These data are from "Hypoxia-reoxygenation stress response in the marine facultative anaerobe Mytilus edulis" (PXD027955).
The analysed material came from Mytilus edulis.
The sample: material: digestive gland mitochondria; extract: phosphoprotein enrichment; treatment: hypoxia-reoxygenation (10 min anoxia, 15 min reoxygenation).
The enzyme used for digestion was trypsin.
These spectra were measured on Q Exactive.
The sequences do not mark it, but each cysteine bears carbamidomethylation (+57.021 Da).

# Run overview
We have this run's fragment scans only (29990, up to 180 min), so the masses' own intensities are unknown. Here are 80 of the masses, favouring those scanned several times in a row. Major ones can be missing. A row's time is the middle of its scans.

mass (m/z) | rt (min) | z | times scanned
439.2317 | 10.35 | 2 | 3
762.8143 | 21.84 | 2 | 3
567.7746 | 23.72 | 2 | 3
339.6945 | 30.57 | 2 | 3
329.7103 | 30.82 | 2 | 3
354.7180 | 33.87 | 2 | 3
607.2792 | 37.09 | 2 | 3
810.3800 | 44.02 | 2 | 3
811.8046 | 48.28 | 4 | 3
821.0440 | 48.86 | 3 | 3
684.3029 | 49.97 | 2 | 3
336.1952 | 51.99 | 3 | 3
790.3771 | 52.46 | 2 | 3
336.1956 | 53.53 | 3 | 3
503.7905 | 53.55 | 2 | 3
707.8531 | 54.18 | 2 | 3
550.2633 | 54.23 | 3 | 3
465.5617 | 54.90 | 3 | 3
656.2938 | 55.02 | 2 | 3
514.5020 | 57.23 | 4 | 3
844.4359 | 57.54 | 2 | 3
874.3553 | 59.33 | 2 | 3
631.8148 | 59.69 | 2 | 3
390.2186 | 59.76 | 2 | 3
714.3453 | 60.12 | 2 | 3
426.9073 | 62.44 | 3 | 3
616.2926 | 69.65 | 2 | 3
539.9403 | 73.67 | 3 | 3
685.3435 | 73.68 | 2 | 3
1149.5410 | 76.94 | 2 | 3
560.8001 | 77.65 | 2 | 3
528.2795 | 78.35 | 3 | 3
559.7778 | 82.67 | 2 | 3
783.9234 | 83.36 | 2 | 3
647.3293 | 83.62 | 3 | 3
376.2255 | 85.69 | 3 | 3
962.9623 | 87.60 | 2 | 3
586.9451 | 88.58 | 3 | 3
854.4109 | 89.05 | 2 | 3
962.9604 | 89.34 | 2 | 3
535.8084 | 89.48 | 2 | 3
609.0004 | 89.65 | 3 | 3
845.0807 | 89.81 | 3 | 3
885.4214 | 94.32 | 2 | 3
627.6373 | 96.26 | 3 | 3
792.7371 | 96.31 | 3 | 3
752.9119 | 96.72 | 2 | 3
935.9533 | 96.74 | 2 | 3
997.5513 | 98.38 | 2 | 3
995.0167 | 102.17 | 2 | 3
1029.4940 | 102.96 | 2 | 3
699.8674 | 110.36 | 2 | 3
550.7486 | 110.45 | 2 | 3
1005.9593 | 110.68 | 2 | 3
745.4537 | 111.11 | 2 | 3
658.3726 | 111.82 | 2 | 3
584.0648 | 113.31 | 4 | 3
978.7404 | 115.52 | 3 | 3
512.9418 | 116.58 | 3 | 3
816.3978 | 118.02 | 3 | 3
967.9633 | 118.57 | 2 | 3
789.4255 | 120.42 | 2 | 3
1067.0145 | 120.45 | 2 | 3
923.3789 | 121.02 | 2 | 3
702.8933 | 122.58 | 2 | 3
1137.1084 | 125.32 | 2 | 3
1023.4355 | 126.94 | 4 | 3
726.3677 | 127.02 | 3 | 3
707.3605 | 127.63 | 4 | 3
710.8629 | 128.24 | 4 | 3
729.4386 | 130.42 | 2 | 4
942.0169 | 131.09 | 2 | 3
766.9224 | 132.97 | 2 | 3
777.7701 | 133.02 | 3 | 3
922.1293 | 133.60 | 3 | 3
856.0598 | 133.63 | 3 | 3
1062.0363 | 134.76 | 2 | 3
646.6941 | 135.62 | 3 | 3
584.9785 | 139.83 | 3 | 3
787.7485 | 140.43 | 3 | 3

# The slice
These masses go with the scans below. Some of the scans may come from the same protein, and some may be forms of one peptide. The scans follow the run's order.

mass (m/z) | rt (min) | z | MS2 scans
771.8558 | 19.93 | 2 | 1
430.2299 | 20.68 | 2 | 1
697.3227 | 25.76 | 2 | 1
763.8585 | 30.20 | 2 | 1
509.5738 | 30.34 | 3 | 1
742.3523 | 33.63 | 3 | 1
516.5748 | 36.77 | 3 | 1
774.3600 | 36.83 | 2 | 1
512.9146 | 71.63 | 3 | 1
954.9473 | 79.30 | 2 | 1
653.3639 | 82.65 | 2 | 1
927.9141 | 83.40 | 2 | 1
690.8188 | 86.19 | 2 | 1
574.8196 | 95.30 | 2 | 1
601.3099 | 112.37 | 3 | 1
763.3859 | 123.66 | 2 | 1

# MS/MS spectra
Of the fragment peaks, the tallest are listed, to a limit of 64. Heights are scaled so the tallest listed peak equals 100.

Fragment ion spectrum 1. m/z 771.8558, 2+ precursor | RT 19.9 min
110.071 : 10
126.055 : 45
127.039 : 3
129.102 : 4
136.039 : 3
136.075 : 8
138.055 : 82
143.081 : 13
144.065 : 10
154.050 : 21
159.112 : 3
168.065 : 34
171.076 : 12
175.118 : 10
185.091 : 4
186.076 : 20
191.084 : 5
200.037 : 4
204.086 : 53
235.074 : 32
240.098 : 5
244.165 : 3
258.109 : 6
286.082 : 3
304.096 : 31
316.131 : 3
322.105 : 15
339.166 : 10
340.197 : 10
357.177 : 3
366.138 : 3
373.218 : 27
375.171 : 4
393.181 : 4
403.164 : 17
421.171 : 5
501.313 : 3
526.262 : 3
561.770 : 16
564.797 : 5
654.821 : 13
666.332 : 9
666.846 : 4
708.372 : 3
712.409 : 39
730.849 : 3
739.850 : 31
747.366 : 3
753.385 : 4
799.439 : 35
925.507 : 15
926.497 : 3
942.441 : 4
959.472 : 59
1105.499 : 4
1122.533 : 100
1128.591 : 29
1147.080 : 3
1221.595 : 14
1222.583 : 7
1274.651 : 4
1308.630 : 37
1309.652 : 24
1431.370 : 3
Candidate peptides: {"SM(ox)SVYCSPNKPTR": "99%"}
Fragment ions:
m/z 175.118: y1
m/z 373.218: y3
m/z 501.313: y4
m/z 712.409: y6
m/z 799.439: y7
m/z 959.472: y8
m/z 1122.533: y9
m/z 561.770: y9²⁺
m/z 1221.595: y10
m/z 1308.630: y11
m/z 654.821: y11²⁺
m/z 235.074: b2
m/z 322.105: b3
m/z 421.171: b4
m/z 942.441: y8-NH3
m/z 1105.499: y9-NH3
m/z 171.076: b2-CH4SO
m/z 258.109: b3-CH4SO
m/z 304.096: b3-H2O
m/z 357.177: b4-CH4SO
m/z 403.164: b4-H2O
m/z 393.181: a4
m/z 739.850: p-CH4SO²⁺
m/z 185.091: internal-SP
m/z 340.197: internal-PNK
m/z 136.075: Y immonium

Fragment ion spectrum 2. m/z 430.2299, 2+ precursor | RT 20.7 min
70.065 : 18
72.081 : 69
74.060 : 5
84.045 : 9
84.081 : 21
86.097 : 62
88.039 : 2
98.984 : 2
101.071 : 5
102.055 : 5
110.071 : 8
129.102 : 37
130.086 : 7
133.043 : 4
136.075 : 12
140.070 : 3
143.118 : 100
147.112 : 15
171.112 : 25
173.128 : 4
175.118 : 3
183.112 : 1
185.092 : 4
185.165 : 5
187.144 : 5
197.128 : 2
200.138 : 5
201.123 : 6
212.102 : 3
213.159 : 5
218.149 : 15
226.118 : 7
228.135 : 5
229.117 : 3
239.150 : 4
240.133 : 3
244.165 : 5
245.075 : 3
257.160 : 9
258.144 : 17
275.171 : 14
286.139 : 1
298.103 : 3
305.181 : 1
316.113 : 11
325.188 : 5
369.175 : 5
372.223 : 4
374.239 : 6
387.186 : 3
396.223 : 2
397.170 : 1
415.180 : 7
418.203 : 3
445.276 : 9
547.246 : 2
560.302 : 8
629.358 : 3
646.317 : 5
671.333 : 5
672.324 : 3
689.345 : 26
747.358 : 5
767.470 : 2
Candidate peptides: {"AVEDAVQK": "99%"}
Fragment ions:
m/z 147.112: y1
m/z 275.171: y2
m/z 374.239: y3
m/z 445.276: y4
m/z 560.302: y5
m/z 689.345: y6
m/z 171.112: b2
m/z 415.180: b4
m/z 129.102: y1-H2O
m/z 130.086: y1-NH3
m/z 257.160: y2-H2O
m/z 258.144: y2-NH3
m/z 671.333: y6-H2O
m/z 672.324: y6-NH3
m/z 397.170: b4-H2O
m/z 143.118: a2
m/z 387.186: a4
m/z 200.138: internal-VQ-CO
m/z 201.123: internal-VE-CO
m/z 228.135: internal-VQ
m/z 229.117: internal-VE
m/z 245.075: internal-ED
m/z 286.139: internal-DAV
m/z 298.103: internal-EDA-H2O
m/z 316.113: internal-EDA
m/z 72.081: V immonium
m/z 84.045: E-H2O immonium
m/z 84.081: K-NH3 immonium
m/z 88.039: D immonium
m/z 101.071: Q immonium
m/z 102.055: E immonium

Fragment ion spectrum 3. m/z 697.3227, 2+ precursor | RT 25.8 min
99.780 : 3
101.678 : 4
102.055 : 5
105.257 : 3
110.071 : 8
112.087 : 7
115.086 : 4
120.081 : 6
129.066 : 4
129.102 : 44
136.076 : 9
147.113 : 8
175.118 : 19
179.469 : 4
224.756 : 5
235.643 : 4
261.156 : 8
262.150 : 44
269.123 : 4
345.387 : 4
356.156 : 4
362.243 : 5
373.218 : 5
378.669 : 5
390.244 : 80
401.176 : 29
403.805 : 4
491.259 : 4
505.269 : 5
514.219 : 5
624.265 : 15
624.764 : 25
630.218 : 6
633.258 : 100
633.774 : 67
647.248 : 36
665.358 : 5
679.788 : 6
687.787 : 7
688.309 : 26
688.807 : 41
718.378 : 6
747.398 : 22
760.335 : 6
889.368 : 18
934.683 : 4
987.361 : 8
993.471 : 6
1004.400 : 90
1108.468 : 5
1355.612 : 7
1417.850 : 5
Candidate peptides: {"REDMDLEDSRK": "99%"}
Fragment ions:
m/z 147.113: y1
m/z 390.244: y3
m/z 505.269: y4
m/z 747.398: y6
m/z 993.471: y8
m/z 401.176: b3
m/z 647.248: b5
m/z 760.335: b6
m/z 889.368: b7
m/z 1004.400: b8
m/z 624.265: b10²⁺
m/z 129.102: y1-H2O
m/z 373.218: y3-NH3
m/z 269.123: b2-NH3
m/z 630.218: b5-NH3
m/z 987.361: b8-NH3
m/z 688.309: p-H2O²⁺
m/z 688.807: p-NH3²⁺
m/z 102.055: E immonium
m/z 112.087: R-NH3 immonium

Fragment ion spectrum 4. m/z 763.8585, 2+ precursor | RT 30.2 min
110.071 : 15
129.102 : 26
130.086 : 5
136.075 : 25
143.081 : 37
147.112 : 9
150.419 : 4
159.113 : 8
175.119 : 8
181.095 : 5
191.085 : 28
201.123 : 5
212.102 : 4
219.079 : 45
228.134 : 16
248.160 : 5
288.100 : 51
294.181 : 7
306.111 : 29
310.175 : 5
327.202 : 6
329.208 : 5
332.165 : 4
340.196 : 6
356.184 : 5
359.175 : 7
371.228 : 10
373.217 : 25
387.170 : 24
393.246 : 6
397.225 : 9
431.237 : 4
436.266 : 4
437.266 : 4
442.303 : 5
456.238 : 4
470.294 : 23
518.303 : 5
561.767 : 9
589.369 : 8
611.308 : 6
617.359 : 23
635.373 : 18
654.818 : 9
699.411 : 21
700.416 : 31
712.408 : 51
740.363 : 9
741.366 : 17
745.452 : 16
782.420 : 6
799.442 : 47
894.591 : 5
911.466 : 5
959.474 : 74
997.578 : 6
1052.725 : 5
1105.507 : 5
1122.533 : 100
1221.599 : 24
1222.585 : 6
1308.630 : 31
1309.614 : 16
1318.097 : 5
Relative to scan 1, the neutral mass is about 15.99 Da lighter. Recurring here: that scan's y6, y7, y8, y9, y9²⁺, y10, y11 and y11²⁺. Moved by the same mass: that scan's b2 to 219.079, b3 to 306.111.
Candidate peptides: {"SMSVYCSPNKPTR": "99%"}
Fragment ions:
m/z 175.119: y1
m/z 373.217: y3
m/z 712.408: y6
m/z 799.442: y7
m/z 959.474: y8
m/z 1122.533: y9
m/z 561.767: y9²⁺
m/z 1221.599: y10
m/z 611.308: y10²⁺
m/z 1308.630: y11
m/z 654.818: y11²⁺
m/z 219.079: b2
m/z 306.111: b3
m/z 782.420: y7-NH3
m/z 1105.507: y9-NH3
m/z 288.100: b3-H2O
m/z 387.170: b4-H2O
m/z 191.085: a2
m/z 212.102: internal-PN
m/z 327.202: internal-KPT
m/z 340.196: internal-PNK
m/z 136.075: Y immonium

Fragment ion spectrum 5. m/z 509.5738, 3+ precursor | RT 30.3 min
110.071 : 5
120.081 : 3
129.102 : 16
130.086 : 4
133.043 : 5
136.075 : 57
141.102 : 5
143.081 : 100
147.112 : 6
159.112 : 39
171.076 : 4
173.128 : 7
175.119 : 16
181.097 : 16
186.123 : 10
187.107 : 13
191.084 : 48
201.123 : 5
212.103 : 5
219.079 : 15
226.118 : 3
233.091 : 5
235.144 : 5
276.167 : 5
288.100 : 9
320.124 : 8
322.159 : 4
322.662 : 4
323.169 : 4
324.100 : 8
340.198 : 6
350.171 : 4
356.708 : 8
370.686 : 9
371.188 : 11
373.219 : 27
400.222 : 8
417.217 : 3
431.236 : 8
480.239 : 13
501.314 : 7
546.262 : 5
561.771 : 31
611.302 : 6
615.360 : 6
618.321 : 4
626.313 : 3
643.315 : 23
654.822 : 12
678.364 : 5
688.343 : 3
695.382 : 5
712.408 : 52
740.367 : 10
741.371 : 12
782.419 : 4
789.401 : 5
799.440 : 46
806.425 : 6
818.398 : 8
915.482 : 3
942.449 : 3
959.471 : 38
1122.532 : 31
The same neutral mass as scan 4, at another charge and at about the same time. Recurring here: that scan's y3, y6, y7, y8, y9, y9²⁺, y10²⁺ and y11²⁺.
Candidate peptides: {"SMSVYCSPNKPTR": "99%"}
Fragment ions:
m/z 175.119: y1
m/z 276.167: y2
m/z 373.219: y3
m/z 501.314: y4
m/z 615.360: y5
m/z 712.408: y6
m/z 356.708: y6²⁺
m/z 799.440: y7
m/z 400.222: y7²⁺
m/z 959.471: y8
m/z 480.239: y8²⁺
m/z 1122.532: y9
m/z 561.771: y9²⁺
m/z 611.302: y10²⁺
m/z 654.822: y11²⁺
m/z 219.079: b2
m/z 695.382: y6-NH3
m/z 782.419: y7-NH3
m/z 942.449: y8-NH3
m/z 288.100: b3-H2O
m/z 191.084: a2
m/z 159.112: internal-SV-CO
m/z 187.107: internal-SV
m/z 212.103: internal-PN
m/z 324.100: internal-YC
m/z 340.198: internal-PNK
m/z 350.171: internal-SVY
m/z 133.043: C(cam) immonium
m/z 136.075: Y immonium

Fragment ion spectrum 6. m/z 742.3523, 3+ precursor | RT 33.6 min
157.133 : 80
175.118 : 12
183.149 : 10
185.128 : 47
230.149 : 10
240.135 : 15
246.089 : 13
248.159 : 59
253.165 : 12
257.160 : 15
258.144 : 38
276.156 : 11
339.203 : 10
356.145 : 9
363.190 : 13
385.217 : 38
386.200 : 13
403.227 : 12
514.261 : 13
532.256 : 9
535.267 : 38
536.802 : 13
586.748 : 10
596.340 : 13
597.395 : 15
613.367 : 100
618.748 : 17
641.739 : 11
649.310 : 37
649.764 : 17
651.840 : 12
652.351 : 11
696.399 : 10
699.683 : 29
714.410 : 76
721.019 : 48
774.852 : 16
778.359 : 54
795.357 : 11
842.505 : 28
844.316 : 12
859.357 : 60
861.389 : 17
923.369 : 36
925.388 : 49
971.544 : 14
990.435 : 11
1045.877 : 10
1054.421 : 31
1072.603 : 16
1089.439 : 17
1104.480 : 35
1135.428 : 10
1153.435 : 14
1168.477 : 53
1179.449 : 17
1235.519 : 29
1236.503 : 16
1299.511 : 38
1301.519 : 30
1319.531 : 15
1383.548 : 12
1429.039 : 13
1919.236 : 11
Candidate peptides: {"IRDEM(ox)M(ox)DTETEKTPLQQK": "99%"}
Fragment ions:
m/z 403.227: y3
m/z 613.367: y5
m/z 714.410: y6
m/z 842.505: y7
m/z 971.544: y8
m/z 1072.603: y9
m/z 536.802: y9²⁺
m/z 651.840: y11²⁺
m/z 385.217: b3
m/z 514.261: b4
m/z 923.369: b7
m/z 1153.435: b9
m/z 1383.548: b11
m/z 257.160: y2-H2O
m/z 258.144: y2-NH3
m/z 386.200: y3-NH3
m/z 596.340: y5-NH3
m/z 696.399: y6-H2O
m/z 253.165: b2-NH3
m/z 859.357: b7-CH4SO
m/z 1089.439: b9-CH4SO
m/z 1135.428: b9-H2O
m/z 1236.503: b10-H2O
m/z 618.748: b10-H2O²⁺
m/z 1319.531: b11-CH4SO
m/z 721.019: p-CH4SO³⁺
m/z 339.203: internal-PLQ
Apparently also in the isolation window: AIMNEM(ox)ENTADTK/2 at m/z 742.32, with b2 185.128, y2 248.159, y5 535.267, y6 649.310, y7 778.359, y8 925.388, y10 1168.477, y11 1299.511

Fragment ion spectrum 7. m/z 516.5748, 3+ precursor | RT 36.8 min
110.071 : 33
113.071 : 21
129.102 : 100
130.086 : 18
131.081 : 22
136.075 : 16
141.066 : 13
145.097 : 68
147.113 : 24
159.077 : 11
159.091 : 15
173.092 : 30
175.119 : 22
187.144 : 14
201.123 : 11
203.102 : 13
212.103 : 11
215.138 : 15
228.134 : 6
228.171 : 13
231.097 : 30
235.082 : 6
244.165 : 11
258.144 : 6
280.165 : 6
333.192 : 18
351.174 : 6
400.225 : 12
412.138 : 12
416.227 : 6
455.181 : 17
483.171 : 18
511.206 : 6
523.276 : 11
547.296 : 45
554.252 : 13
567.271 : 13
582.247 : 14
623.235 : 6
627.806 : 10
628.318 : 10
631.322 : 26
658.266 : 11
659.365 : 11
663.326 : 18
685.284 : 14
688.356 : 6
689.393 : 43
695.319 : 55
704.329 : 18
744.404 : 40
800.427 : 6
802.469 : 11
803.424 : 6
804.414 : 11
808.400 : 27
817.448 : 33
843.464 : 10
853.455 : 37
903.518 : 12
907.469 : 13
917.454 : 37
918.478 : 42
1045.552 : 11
Candidate peptides: {"GTACNHVISQM(ox)WK": "99%"}
Fragment ions:
m/z 147.113: y1
m/z 333.192: y2
m/z 695.319: y5
m/z 808.400: y6
m/z 907.469: y7
m/z 159.077: b2
m/z 129.102: y1-H2O
m/z 130.086: y1-NH3
m/z 416.227: y3-CH4SO
m/z 631.322: y5-CH4SO
m/z 744.404: y6-CH4SO
m/z 141.066: b2-H2O
m/z 212.103: b3-H2O
m/z 623.235: b6-H2O
m/z 131.081: a2
m/z 412.138: internal-CNH
m/z 511.206: internal-CNHV
m/z 110.071: H immonium
m/z 159.091: W immonium

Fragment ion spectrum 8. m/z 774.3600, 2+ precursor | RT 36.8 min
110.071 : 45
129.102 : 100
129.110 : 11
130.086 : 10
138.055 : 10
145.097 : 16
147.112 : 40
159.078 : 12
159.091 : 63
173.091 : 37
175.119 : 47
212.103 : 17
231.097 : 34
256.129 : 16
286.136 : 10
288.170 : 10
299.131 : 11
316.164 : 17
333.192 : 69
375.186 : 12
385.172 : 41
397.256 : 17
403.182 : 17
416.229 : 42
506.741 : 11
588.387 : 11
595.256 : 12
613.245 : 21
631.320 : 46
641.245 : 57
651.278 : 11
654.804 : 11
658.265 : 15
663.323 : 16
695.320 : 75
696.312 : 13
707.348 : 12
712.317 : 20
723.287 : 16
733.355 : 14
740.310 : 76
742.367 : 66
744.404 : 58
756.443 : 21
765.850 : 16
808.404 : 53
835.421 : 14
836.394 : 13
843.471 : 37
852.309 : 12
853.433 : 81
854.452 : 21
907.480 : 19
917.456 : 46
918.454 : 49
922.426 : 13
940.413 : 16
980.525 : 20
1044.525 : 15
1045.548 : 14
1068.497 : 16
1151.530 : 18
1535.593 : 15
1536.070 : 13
The same neutral mass as scan 7, in a different charge state and at about the same time. Shared peaks include that scan's b2, y1, y2, y5, y6 and y7.
Candidate peptides: {"GTACNHVISQM(ox)WK": "99%"}
Fragment ions:
m/z 147.112: y1
m/z 333.192: y2
m/z 695.320: y5
m/z 808.404: y6
m/z 907.480: y7
m/z 1044.525: y8
m/z 159.078: b2
m/z 641.245: b6
m/z 740.310: b7
m/z 940.413: b9
m/z 1068.497: b10
m/z 129.102: y1-H2O
m/z 130.086: y1-NH3
m/z 316.164: y2-NH3
m/z 416.229: y3-CH4SO
m/z 631.320: y5-CH4SO
m/z 744.404: y6-CH4SO
m/z 843.471: y7-CH4SO
m/z 980.525: y8-CH4SO
m/z 212.103: b3-H2O
m/z 723.287: b7-NH3
m/z 922.426: b9-H2O
m/z 1151.530: b11-CH4SO
m/z 712.317: a7
m/z 765.850: p-NH3²⁺
m/z 110.071: H immonium
m/z 159.091: W immonium

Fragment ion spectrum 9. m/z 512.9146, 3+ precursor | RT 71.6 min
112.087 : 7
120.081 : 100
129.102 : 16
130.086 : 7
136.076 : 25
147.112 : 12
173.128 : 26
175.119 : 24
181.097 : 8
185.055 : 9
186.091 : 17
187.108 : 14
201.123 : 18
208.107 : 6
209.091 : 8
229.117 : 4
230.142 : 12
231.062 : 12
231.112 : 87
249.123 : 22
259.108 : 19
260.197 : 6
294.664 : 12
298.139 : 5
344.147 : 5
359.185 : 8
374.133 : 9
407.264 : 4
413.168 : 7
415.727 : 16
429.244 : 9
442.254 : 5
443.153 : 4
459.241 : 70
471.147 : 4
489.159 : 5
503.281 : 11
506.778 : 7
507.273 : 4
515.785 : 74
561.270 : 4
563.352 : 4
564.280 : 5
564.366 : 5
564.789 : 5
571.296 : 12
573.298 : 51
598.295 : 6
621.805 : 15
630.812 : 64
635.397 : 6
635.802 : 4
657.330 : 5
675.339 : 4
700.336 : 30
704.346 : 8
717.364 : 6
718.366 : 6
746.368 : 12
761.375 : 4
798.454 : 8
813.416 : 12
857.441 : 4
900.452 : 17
Candidate peptides: {"EFDDLSIEEQRR": "99%"}
Fragment ions:
m/z 175.119: y1
m/z 230.142: y3²⁺
m/z 294.664: y4²⁺
m/z 717.364: y5
m/z 359.185: y5²⁺
m/z 415.727: y6²⁺
m/z 459.241: y7²⁺
m/z 515.785: y8²⁺
m/z 573.298: y9²⁺
m/z 630.812: y10²⁺
m/z 704.346: y11²⁺
m/z 442.254: y3-NH3
m/z 571.296: y4-NH3
m/z 700.336: y5-NH3
m/z 813.416: y6-NH3
m/z 900.452: y7-NH3
m/z 506.778: y8-H2O²⁺
m/z 507.273: y8-NH3²⁺
m/z 564.789: y9-NH3²⁺
m/z 621.805: y10-H2O²⁺
m/z 259.108: b2-H2O
m/z 374.133: b3-H2O
m/z 489.159: b4-H2O
m/z 249.123: a2
m/z 173.128: internal-LS-CO
m/z 201.123: internal-LS
m/z 229.117: internal-DL
m/z 231.062: internal-DD
m/z 344.147: internal-DDL
m/z 112.087: R-NH3 immonium
m/z 120.081: F immonium

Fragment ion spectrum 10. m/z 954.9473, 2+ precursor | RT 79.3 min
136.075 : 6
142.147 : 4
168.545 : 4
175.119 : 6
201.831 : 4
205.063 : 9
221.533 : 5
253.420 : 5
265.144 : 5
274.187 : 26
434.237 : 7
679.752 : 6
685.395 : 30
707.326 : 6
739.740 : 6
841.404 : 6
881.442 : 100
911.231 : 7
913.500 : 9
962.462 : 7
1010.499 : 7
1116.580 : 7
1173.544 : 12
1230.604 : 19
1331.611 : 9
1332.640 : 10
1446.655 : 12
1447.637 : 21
Candidate peptides: {"GFTGVDSAYEPPSNPDVR picked at isotope +1": "90%"}
Fragment ions:
m/z 175.119: y1
m/z 274.187: y2
m/z 881.442: y8
m/z 1010.499: y9
m/z 1173.544: y10
m/z 1331.611: y12
m/z 1446.655: y13
m/z 136.075: Y immonium

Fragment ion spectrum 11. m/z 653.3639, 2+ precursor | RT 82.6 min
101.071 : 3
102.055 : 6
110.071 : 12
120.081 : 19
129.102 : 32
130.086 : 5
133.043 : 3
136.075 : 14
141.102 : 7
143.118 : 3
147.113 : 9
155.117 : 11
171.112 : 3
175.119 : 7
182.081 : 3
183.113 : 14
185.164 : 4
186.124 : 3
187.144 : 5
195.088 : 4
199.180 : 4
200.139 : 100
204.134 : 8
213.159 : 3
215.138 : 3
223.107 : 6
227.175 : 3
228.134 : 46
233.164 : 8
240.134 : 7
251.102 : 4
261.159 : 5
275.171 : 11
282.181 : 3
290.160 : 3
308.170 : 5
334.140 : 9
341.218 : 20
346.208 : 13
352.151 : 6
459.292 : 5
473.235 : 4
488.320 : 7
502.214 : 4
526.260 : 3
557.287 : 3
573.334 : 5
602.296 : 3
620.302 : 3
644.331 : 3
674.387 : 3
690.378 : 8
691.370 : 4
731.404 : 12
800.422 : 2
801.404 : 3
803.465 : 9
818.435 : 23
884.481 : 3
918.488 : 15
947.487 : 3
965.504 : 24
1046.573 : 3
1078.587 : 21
Candidate peptides: {"NILFSGTNIAAGK": "99%"}
Fragment ions:
m/z 147.113: y1
m/z 204.134: y2
m/z 275.171: y3
m/z 346.208: y4
m/z 459.292: y5
m/z 573.334: y6
m/z 674.387: y7
m/z 731.404: y8
m/z 818.435: y9
m/z 965.504: y10
m/z 1078.587: y11
m/z 228.134: b2
m/z 341.218: b3
m/z 129.102: y1-H2O
m/z 130.086: y1-NH3
m/z 186.124: y2-H2O
m/z 800.422: y9-H2O
m/z 801.404: y9-NH3
m/z 947.487: y10-H2O
m/z 200.139: a2
m/z 199.180: internal-IL-CO
m/z 227.175: internal-IL
m/z 233.164: internal-LF-CO
m/z 261.159: internal-LF
m/z 120.081: F immonium

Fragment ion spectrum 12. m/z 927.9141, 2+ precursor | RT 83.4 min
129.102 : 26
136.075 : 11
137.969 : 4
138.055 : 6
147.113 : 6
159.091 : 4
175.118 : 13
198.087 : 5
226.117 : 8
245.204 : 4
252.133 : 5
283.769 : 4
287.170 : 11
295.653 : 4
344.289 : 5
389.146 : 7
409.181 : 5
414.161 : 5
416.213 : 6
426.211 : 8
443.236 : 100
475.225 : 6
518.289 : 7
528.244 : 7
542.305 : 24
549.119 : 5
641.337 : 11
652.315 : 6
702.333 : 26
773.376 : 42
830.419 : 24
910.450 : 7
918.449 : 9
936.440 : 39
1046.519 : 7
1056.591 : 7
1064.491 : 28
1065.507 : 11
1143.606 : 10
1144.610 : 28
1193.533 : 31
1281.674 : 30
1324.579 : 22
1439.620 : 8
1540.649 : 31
Candidate peptides: no confident match

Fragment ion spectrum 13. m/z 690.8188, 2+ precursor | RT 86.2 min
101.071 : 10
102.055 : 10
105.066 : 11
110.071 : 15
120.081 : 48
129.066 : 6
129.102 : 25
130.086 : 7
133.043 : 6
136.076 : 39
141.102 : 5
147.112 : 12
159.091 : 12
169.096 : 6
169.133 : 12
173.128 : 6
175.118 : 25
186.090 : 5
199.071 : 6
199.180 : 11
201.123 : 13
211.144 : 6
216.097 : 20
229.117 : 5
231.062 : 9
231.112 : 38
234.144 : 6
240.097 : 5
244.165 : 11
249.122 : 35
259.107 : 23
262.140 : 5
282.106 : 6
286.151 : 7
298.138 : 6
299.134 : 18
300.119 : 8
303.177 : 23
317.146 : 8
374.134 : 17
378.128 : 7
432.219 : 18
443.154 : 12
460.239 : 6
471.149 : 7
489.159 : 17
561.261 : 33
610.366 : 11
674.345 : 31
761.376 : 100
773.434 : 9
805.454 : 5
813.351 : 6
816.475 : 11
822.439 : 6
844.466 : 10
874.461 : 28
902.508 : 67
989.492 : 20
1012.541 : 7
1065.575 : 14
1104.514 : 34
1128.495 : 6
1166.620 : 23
Candidate peptides: {"EFDDLSIEEQR": "99%"}
Fragment ions:
m/z 175.118: y1
m/z 303.177: y2
m/z 432.219: y3
m/z 561.261: y4
m/z 674.345: y5
m/z 761.376: y6
m/z 874.461: y7
m/z 989.492: y8
m/z 1104.514: y9
m/z 286.151: y2-NH3
m/z 259.107: b2-H2O
m/z 374.134: b3-H2O
m/z 489.159: b4-H2O
m/z 102.055: a1
m/z 249.122: a2
m/z 173.128: internal-LS-CO
m/z 201.123: internal-LS
m/z 229.117: internal-DL
m/z 231.062: internal-DD
m/z 378.128: internal-FDD
m/z 101.071: Q immonium
m/z 120.081: F immonium
Apparently also in the isolation window: SQTYPLFIQER/2 at m/z 691.36, with b2 216.097, b3 317.146, y6 805.454, y7 902.508, y8 1065.575, y9 1166.620

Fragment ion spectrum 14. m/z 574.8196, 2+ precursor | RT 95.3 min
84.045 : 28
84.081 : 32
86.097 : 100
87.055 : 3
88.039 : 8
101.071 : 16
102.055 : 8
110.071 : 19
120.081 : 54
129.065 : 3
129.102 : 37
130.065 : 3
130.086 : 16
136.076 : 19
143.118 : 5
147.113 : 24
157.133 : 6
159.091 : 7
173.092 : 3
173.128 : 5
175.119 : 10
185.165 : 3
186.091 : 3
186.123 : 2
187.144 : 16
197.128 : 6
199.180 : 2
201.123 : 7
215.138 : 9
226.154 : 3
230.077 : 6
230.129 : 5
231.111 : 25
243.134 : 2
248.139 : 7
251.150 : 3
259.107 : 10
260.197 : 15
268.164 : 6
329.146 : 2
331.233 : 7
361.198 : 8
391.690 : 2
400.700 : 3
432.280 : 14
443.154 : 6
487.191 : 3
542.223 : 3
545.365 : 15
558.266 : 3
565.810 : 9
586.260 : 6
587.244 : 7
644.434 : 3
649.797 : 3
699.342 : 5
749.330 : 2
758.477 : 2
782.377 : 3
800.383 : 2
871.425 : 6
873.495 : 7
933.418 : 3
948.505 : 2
Candidate peptides: {"QFDNVLTALK": "99%"}
Fragment ions:
m/z 147.113: y1
m/z 260.197: y2
m/z 331.233: y3
m/z 432.280: y4
m/z 545.365: y5
m/z 644.434: y6
m/z 758.477: y7
m/z 873.495: y8
m/z 129.102: y1-H2O
m/z 130.086: y1-NH3
m/z 259.107: b2-NH3
m/z 487.191: b4-H2O
m/z 586.260: b5-H2O
m/z 587.244: b5-NH3
m/z 699.342: b6-H2O
m/z 871.425: b8-H2O
m/z 101.071: a1
m/z 248.139: a2
m/z 565.810: p-H2O²⁺
m/z 173.092: internal-TA
m/z 187.144: internal-LT-CO
m/z 197.128: internal-LT-H2O
m/z 215.138: internal-LT
m/z 230.077: internal-DN
m/z 329.146: internal-DNV
m/z 84.045: Q-NH3 immonium
m/z 84.081: K-NH3 immonium
m/z 86.097: L/I immonium
m/z 87.055: N immonium
m/z 88.039: D immonium
m/z 120.081: F immonium

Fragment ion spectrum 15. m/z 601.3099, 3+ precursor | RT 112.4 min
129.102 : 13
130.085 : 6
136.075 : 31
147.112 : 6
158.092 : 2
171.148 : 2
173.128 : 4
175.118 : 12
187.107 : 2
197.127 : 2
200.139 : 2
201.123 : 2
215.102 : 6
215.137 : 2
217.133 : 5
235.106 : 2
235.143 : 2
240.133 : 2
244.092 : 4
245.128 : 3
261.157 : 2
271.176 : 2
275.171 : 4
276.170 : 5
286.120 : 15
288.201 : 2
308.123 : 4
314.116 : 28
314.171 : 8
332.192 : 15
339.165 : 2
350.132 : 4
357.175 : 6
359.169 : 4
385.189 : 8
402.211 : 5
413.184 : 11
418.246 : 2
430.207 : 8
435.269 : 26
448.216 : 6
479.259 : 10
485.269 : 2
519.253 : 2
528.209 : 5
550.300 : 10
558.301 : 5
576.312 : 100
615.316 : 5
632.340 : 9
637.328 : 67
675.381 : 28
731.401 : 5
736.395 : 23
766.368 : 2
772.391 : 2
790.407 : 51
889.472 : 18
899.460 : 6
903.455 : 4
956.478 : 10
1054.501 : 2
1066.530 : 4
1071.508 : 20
Candidate peptides: {"FKENLVN(deam)GYVSDFLR": "99%"}
Fragment ions:
m/z 175.118: y1
m/z 288.201: y2
m/z 435.269: y3
m/z 550.300: y4
m/z 637.328: y5
m/z 736.395: y6
m/z 899.460: y7
m/z 956.478: y8
m/z 1071.508: y9
m/z 276.170: b2
m/z 519.253: b4
m/z 632.340: b5
m/z 731.401: b6
m/z 903.455: b8
m/z 1066.530: b9
m/z 158.092: y1-NH3
m/z 271.176: y2-NH3
m/z 418.246: y3-NH3
m/z 615.316: b5-NH3
m/z 339.165: internal-ENL-H2O
m/z 350.132: internal-SDF
m/z 357.175: internal-ENL
m/z 485.269: internal-KENL
m/z 136.075: Y immonium

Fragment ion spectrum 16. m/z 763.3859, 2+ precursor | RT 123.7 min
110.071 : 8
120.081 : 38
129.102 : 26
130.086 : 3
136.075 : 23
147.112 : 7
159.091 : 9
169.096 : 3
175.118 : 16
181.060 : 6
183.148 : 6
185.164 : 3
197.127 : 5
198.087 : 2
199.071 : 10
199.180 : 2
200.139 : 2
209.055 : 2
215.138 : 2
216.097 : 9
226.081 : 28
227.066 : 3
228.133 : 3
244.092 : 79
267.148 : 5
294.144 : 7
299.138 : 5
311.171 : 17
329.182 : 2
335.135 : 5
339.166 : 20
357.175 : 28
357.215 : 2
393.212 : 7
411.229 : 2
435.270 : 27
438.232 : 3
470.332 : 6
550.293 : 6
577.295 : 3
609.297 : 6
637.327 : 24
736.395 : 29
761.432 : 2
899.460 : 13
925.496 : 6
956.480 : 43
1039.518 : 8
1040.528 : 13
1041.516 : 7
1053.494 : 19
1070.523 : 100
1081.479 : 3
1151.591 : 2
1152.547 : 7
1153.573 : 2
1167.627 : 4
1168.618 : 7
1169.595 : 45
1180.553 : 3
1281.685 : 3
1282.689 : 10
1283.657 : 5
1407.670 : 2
Against scan 15, this peptide measures about 276.15 Da lighter. Recurring here: that scan's y1, y3, y4, y5, y6, y7 and y8.
Candidate peptides: {"ENLVNGYVSDFLR": "99%"}
Fragment ions:
m/z 175.118: y1
m/z 435.270: y3
m/z 550.293: y4
m/z 637.327: y5
m/z 736.395: y6
m/z 899.460: y7
m/z 956.480: y8
m/z 1070.523: y9
m/z 1169.595: y10
m/z 244.092: b2
m/z 357.175: b3
m/z 1053.494: y9-NH3
m/z 1151.591: y10-H2O
m/z 226.081: b2-H2O
m/z 227.066: b2-NH3
m/z 339.166: b3-H2O
m/z 438.232: b4-H2O
m/z 609.297: b6-H2O
m/z 216.097: a2
m/z 329.182: a3
m/z 200.139: internal-NL-CO
m/z 228.133: internal-NL
m/z 335.135: internal-NGY
m/z 120.081: F immonium
m/z 136.075: Y immonium

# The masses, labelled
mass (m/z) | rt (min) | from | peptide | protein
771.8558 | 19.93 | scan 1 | SM(ox)SVYCSPNKPTR | Calcium-transporting ATPase (A0A8S3R0W7)
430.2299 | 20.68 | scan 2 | AVEDAVQK | Hydroxysteroid dehydrogenase-like protein 2 (A0A8S3U654)
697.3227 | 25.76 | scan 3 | REDMDLEDSRK | Calcium-transporting ATPase (A0A8S3R0W7)
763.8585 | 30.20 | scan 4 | SMSVYCSPNKPTR | Calcium-transporting ATPase (A0A8S3R0W7)
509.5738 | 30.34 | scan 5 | SMSVYCSPNKPTR | Calcium-transporting ATPase (A0A8S3R0W7)
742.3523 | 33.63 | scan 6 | IRDEM(ox)M(ox)DTETEKTPLQQK | Calcium-transporting ATPase (A0A8S3R0W7)
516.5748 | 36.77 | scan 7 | GTACNHVISQM(ox)WK | Calcium-transporting ATPase (A0A8S3R0W7)
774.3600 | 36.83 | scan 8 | GTACNHVISQM(ox)WK | Calcium-transporting ATPase (A0A8S3R0W7)
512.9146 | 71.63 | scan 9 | EFDDLSIEEQRR | Calcium-transporting ATPase (A0A8S3R0W7)
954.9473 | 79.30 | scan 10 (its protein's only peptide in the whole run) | GFTGVDSAYEPPSNPDVR picked at isotope +1 | adenylyl-sulfate kinase (A0A8S3RY14) (rests on one peptide)
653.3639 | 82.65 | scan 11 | NILFSGTNIAAGK | Calcium-transporting ATPase (A0A8S3R0W7)
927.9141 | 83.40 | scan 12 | unknown | -
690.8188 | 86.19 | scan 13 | EFDDLSIEEQR | Calcium-transporting ATPase (A0A8S3R0W7)
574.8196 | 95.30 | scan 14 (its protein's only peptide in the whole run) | QFDNVLTALK | CC2D1 (A0A8S3RKN7) (rests on one peptide)
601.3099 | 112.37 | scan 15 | FKENLVN(deam)GYVSDFLR | Tetraspanin (A0A8S3T9A2)
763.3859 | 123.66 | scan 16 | ENLVNGYVSDFLR | Tetraspanin (A0A8S3T9A2)

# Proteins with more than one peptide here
- Scans 1, 3, 4, 5, 6, 7, 8, 9, 11 and 13: 7 peptides of Calcium-transporting ATPase (MEDL_15217, A0A8S3R0W7). These scans cover residues 114-126, 143-160, 376-388, 401-413, 481-491 and 565-576 of its 907 residues.
- Scans 15 and 16: 2 peptides of Tetraspanin (MEDL_42970, A0A8S3T9A2). These scans cover residues 39-53 of its 250 residues.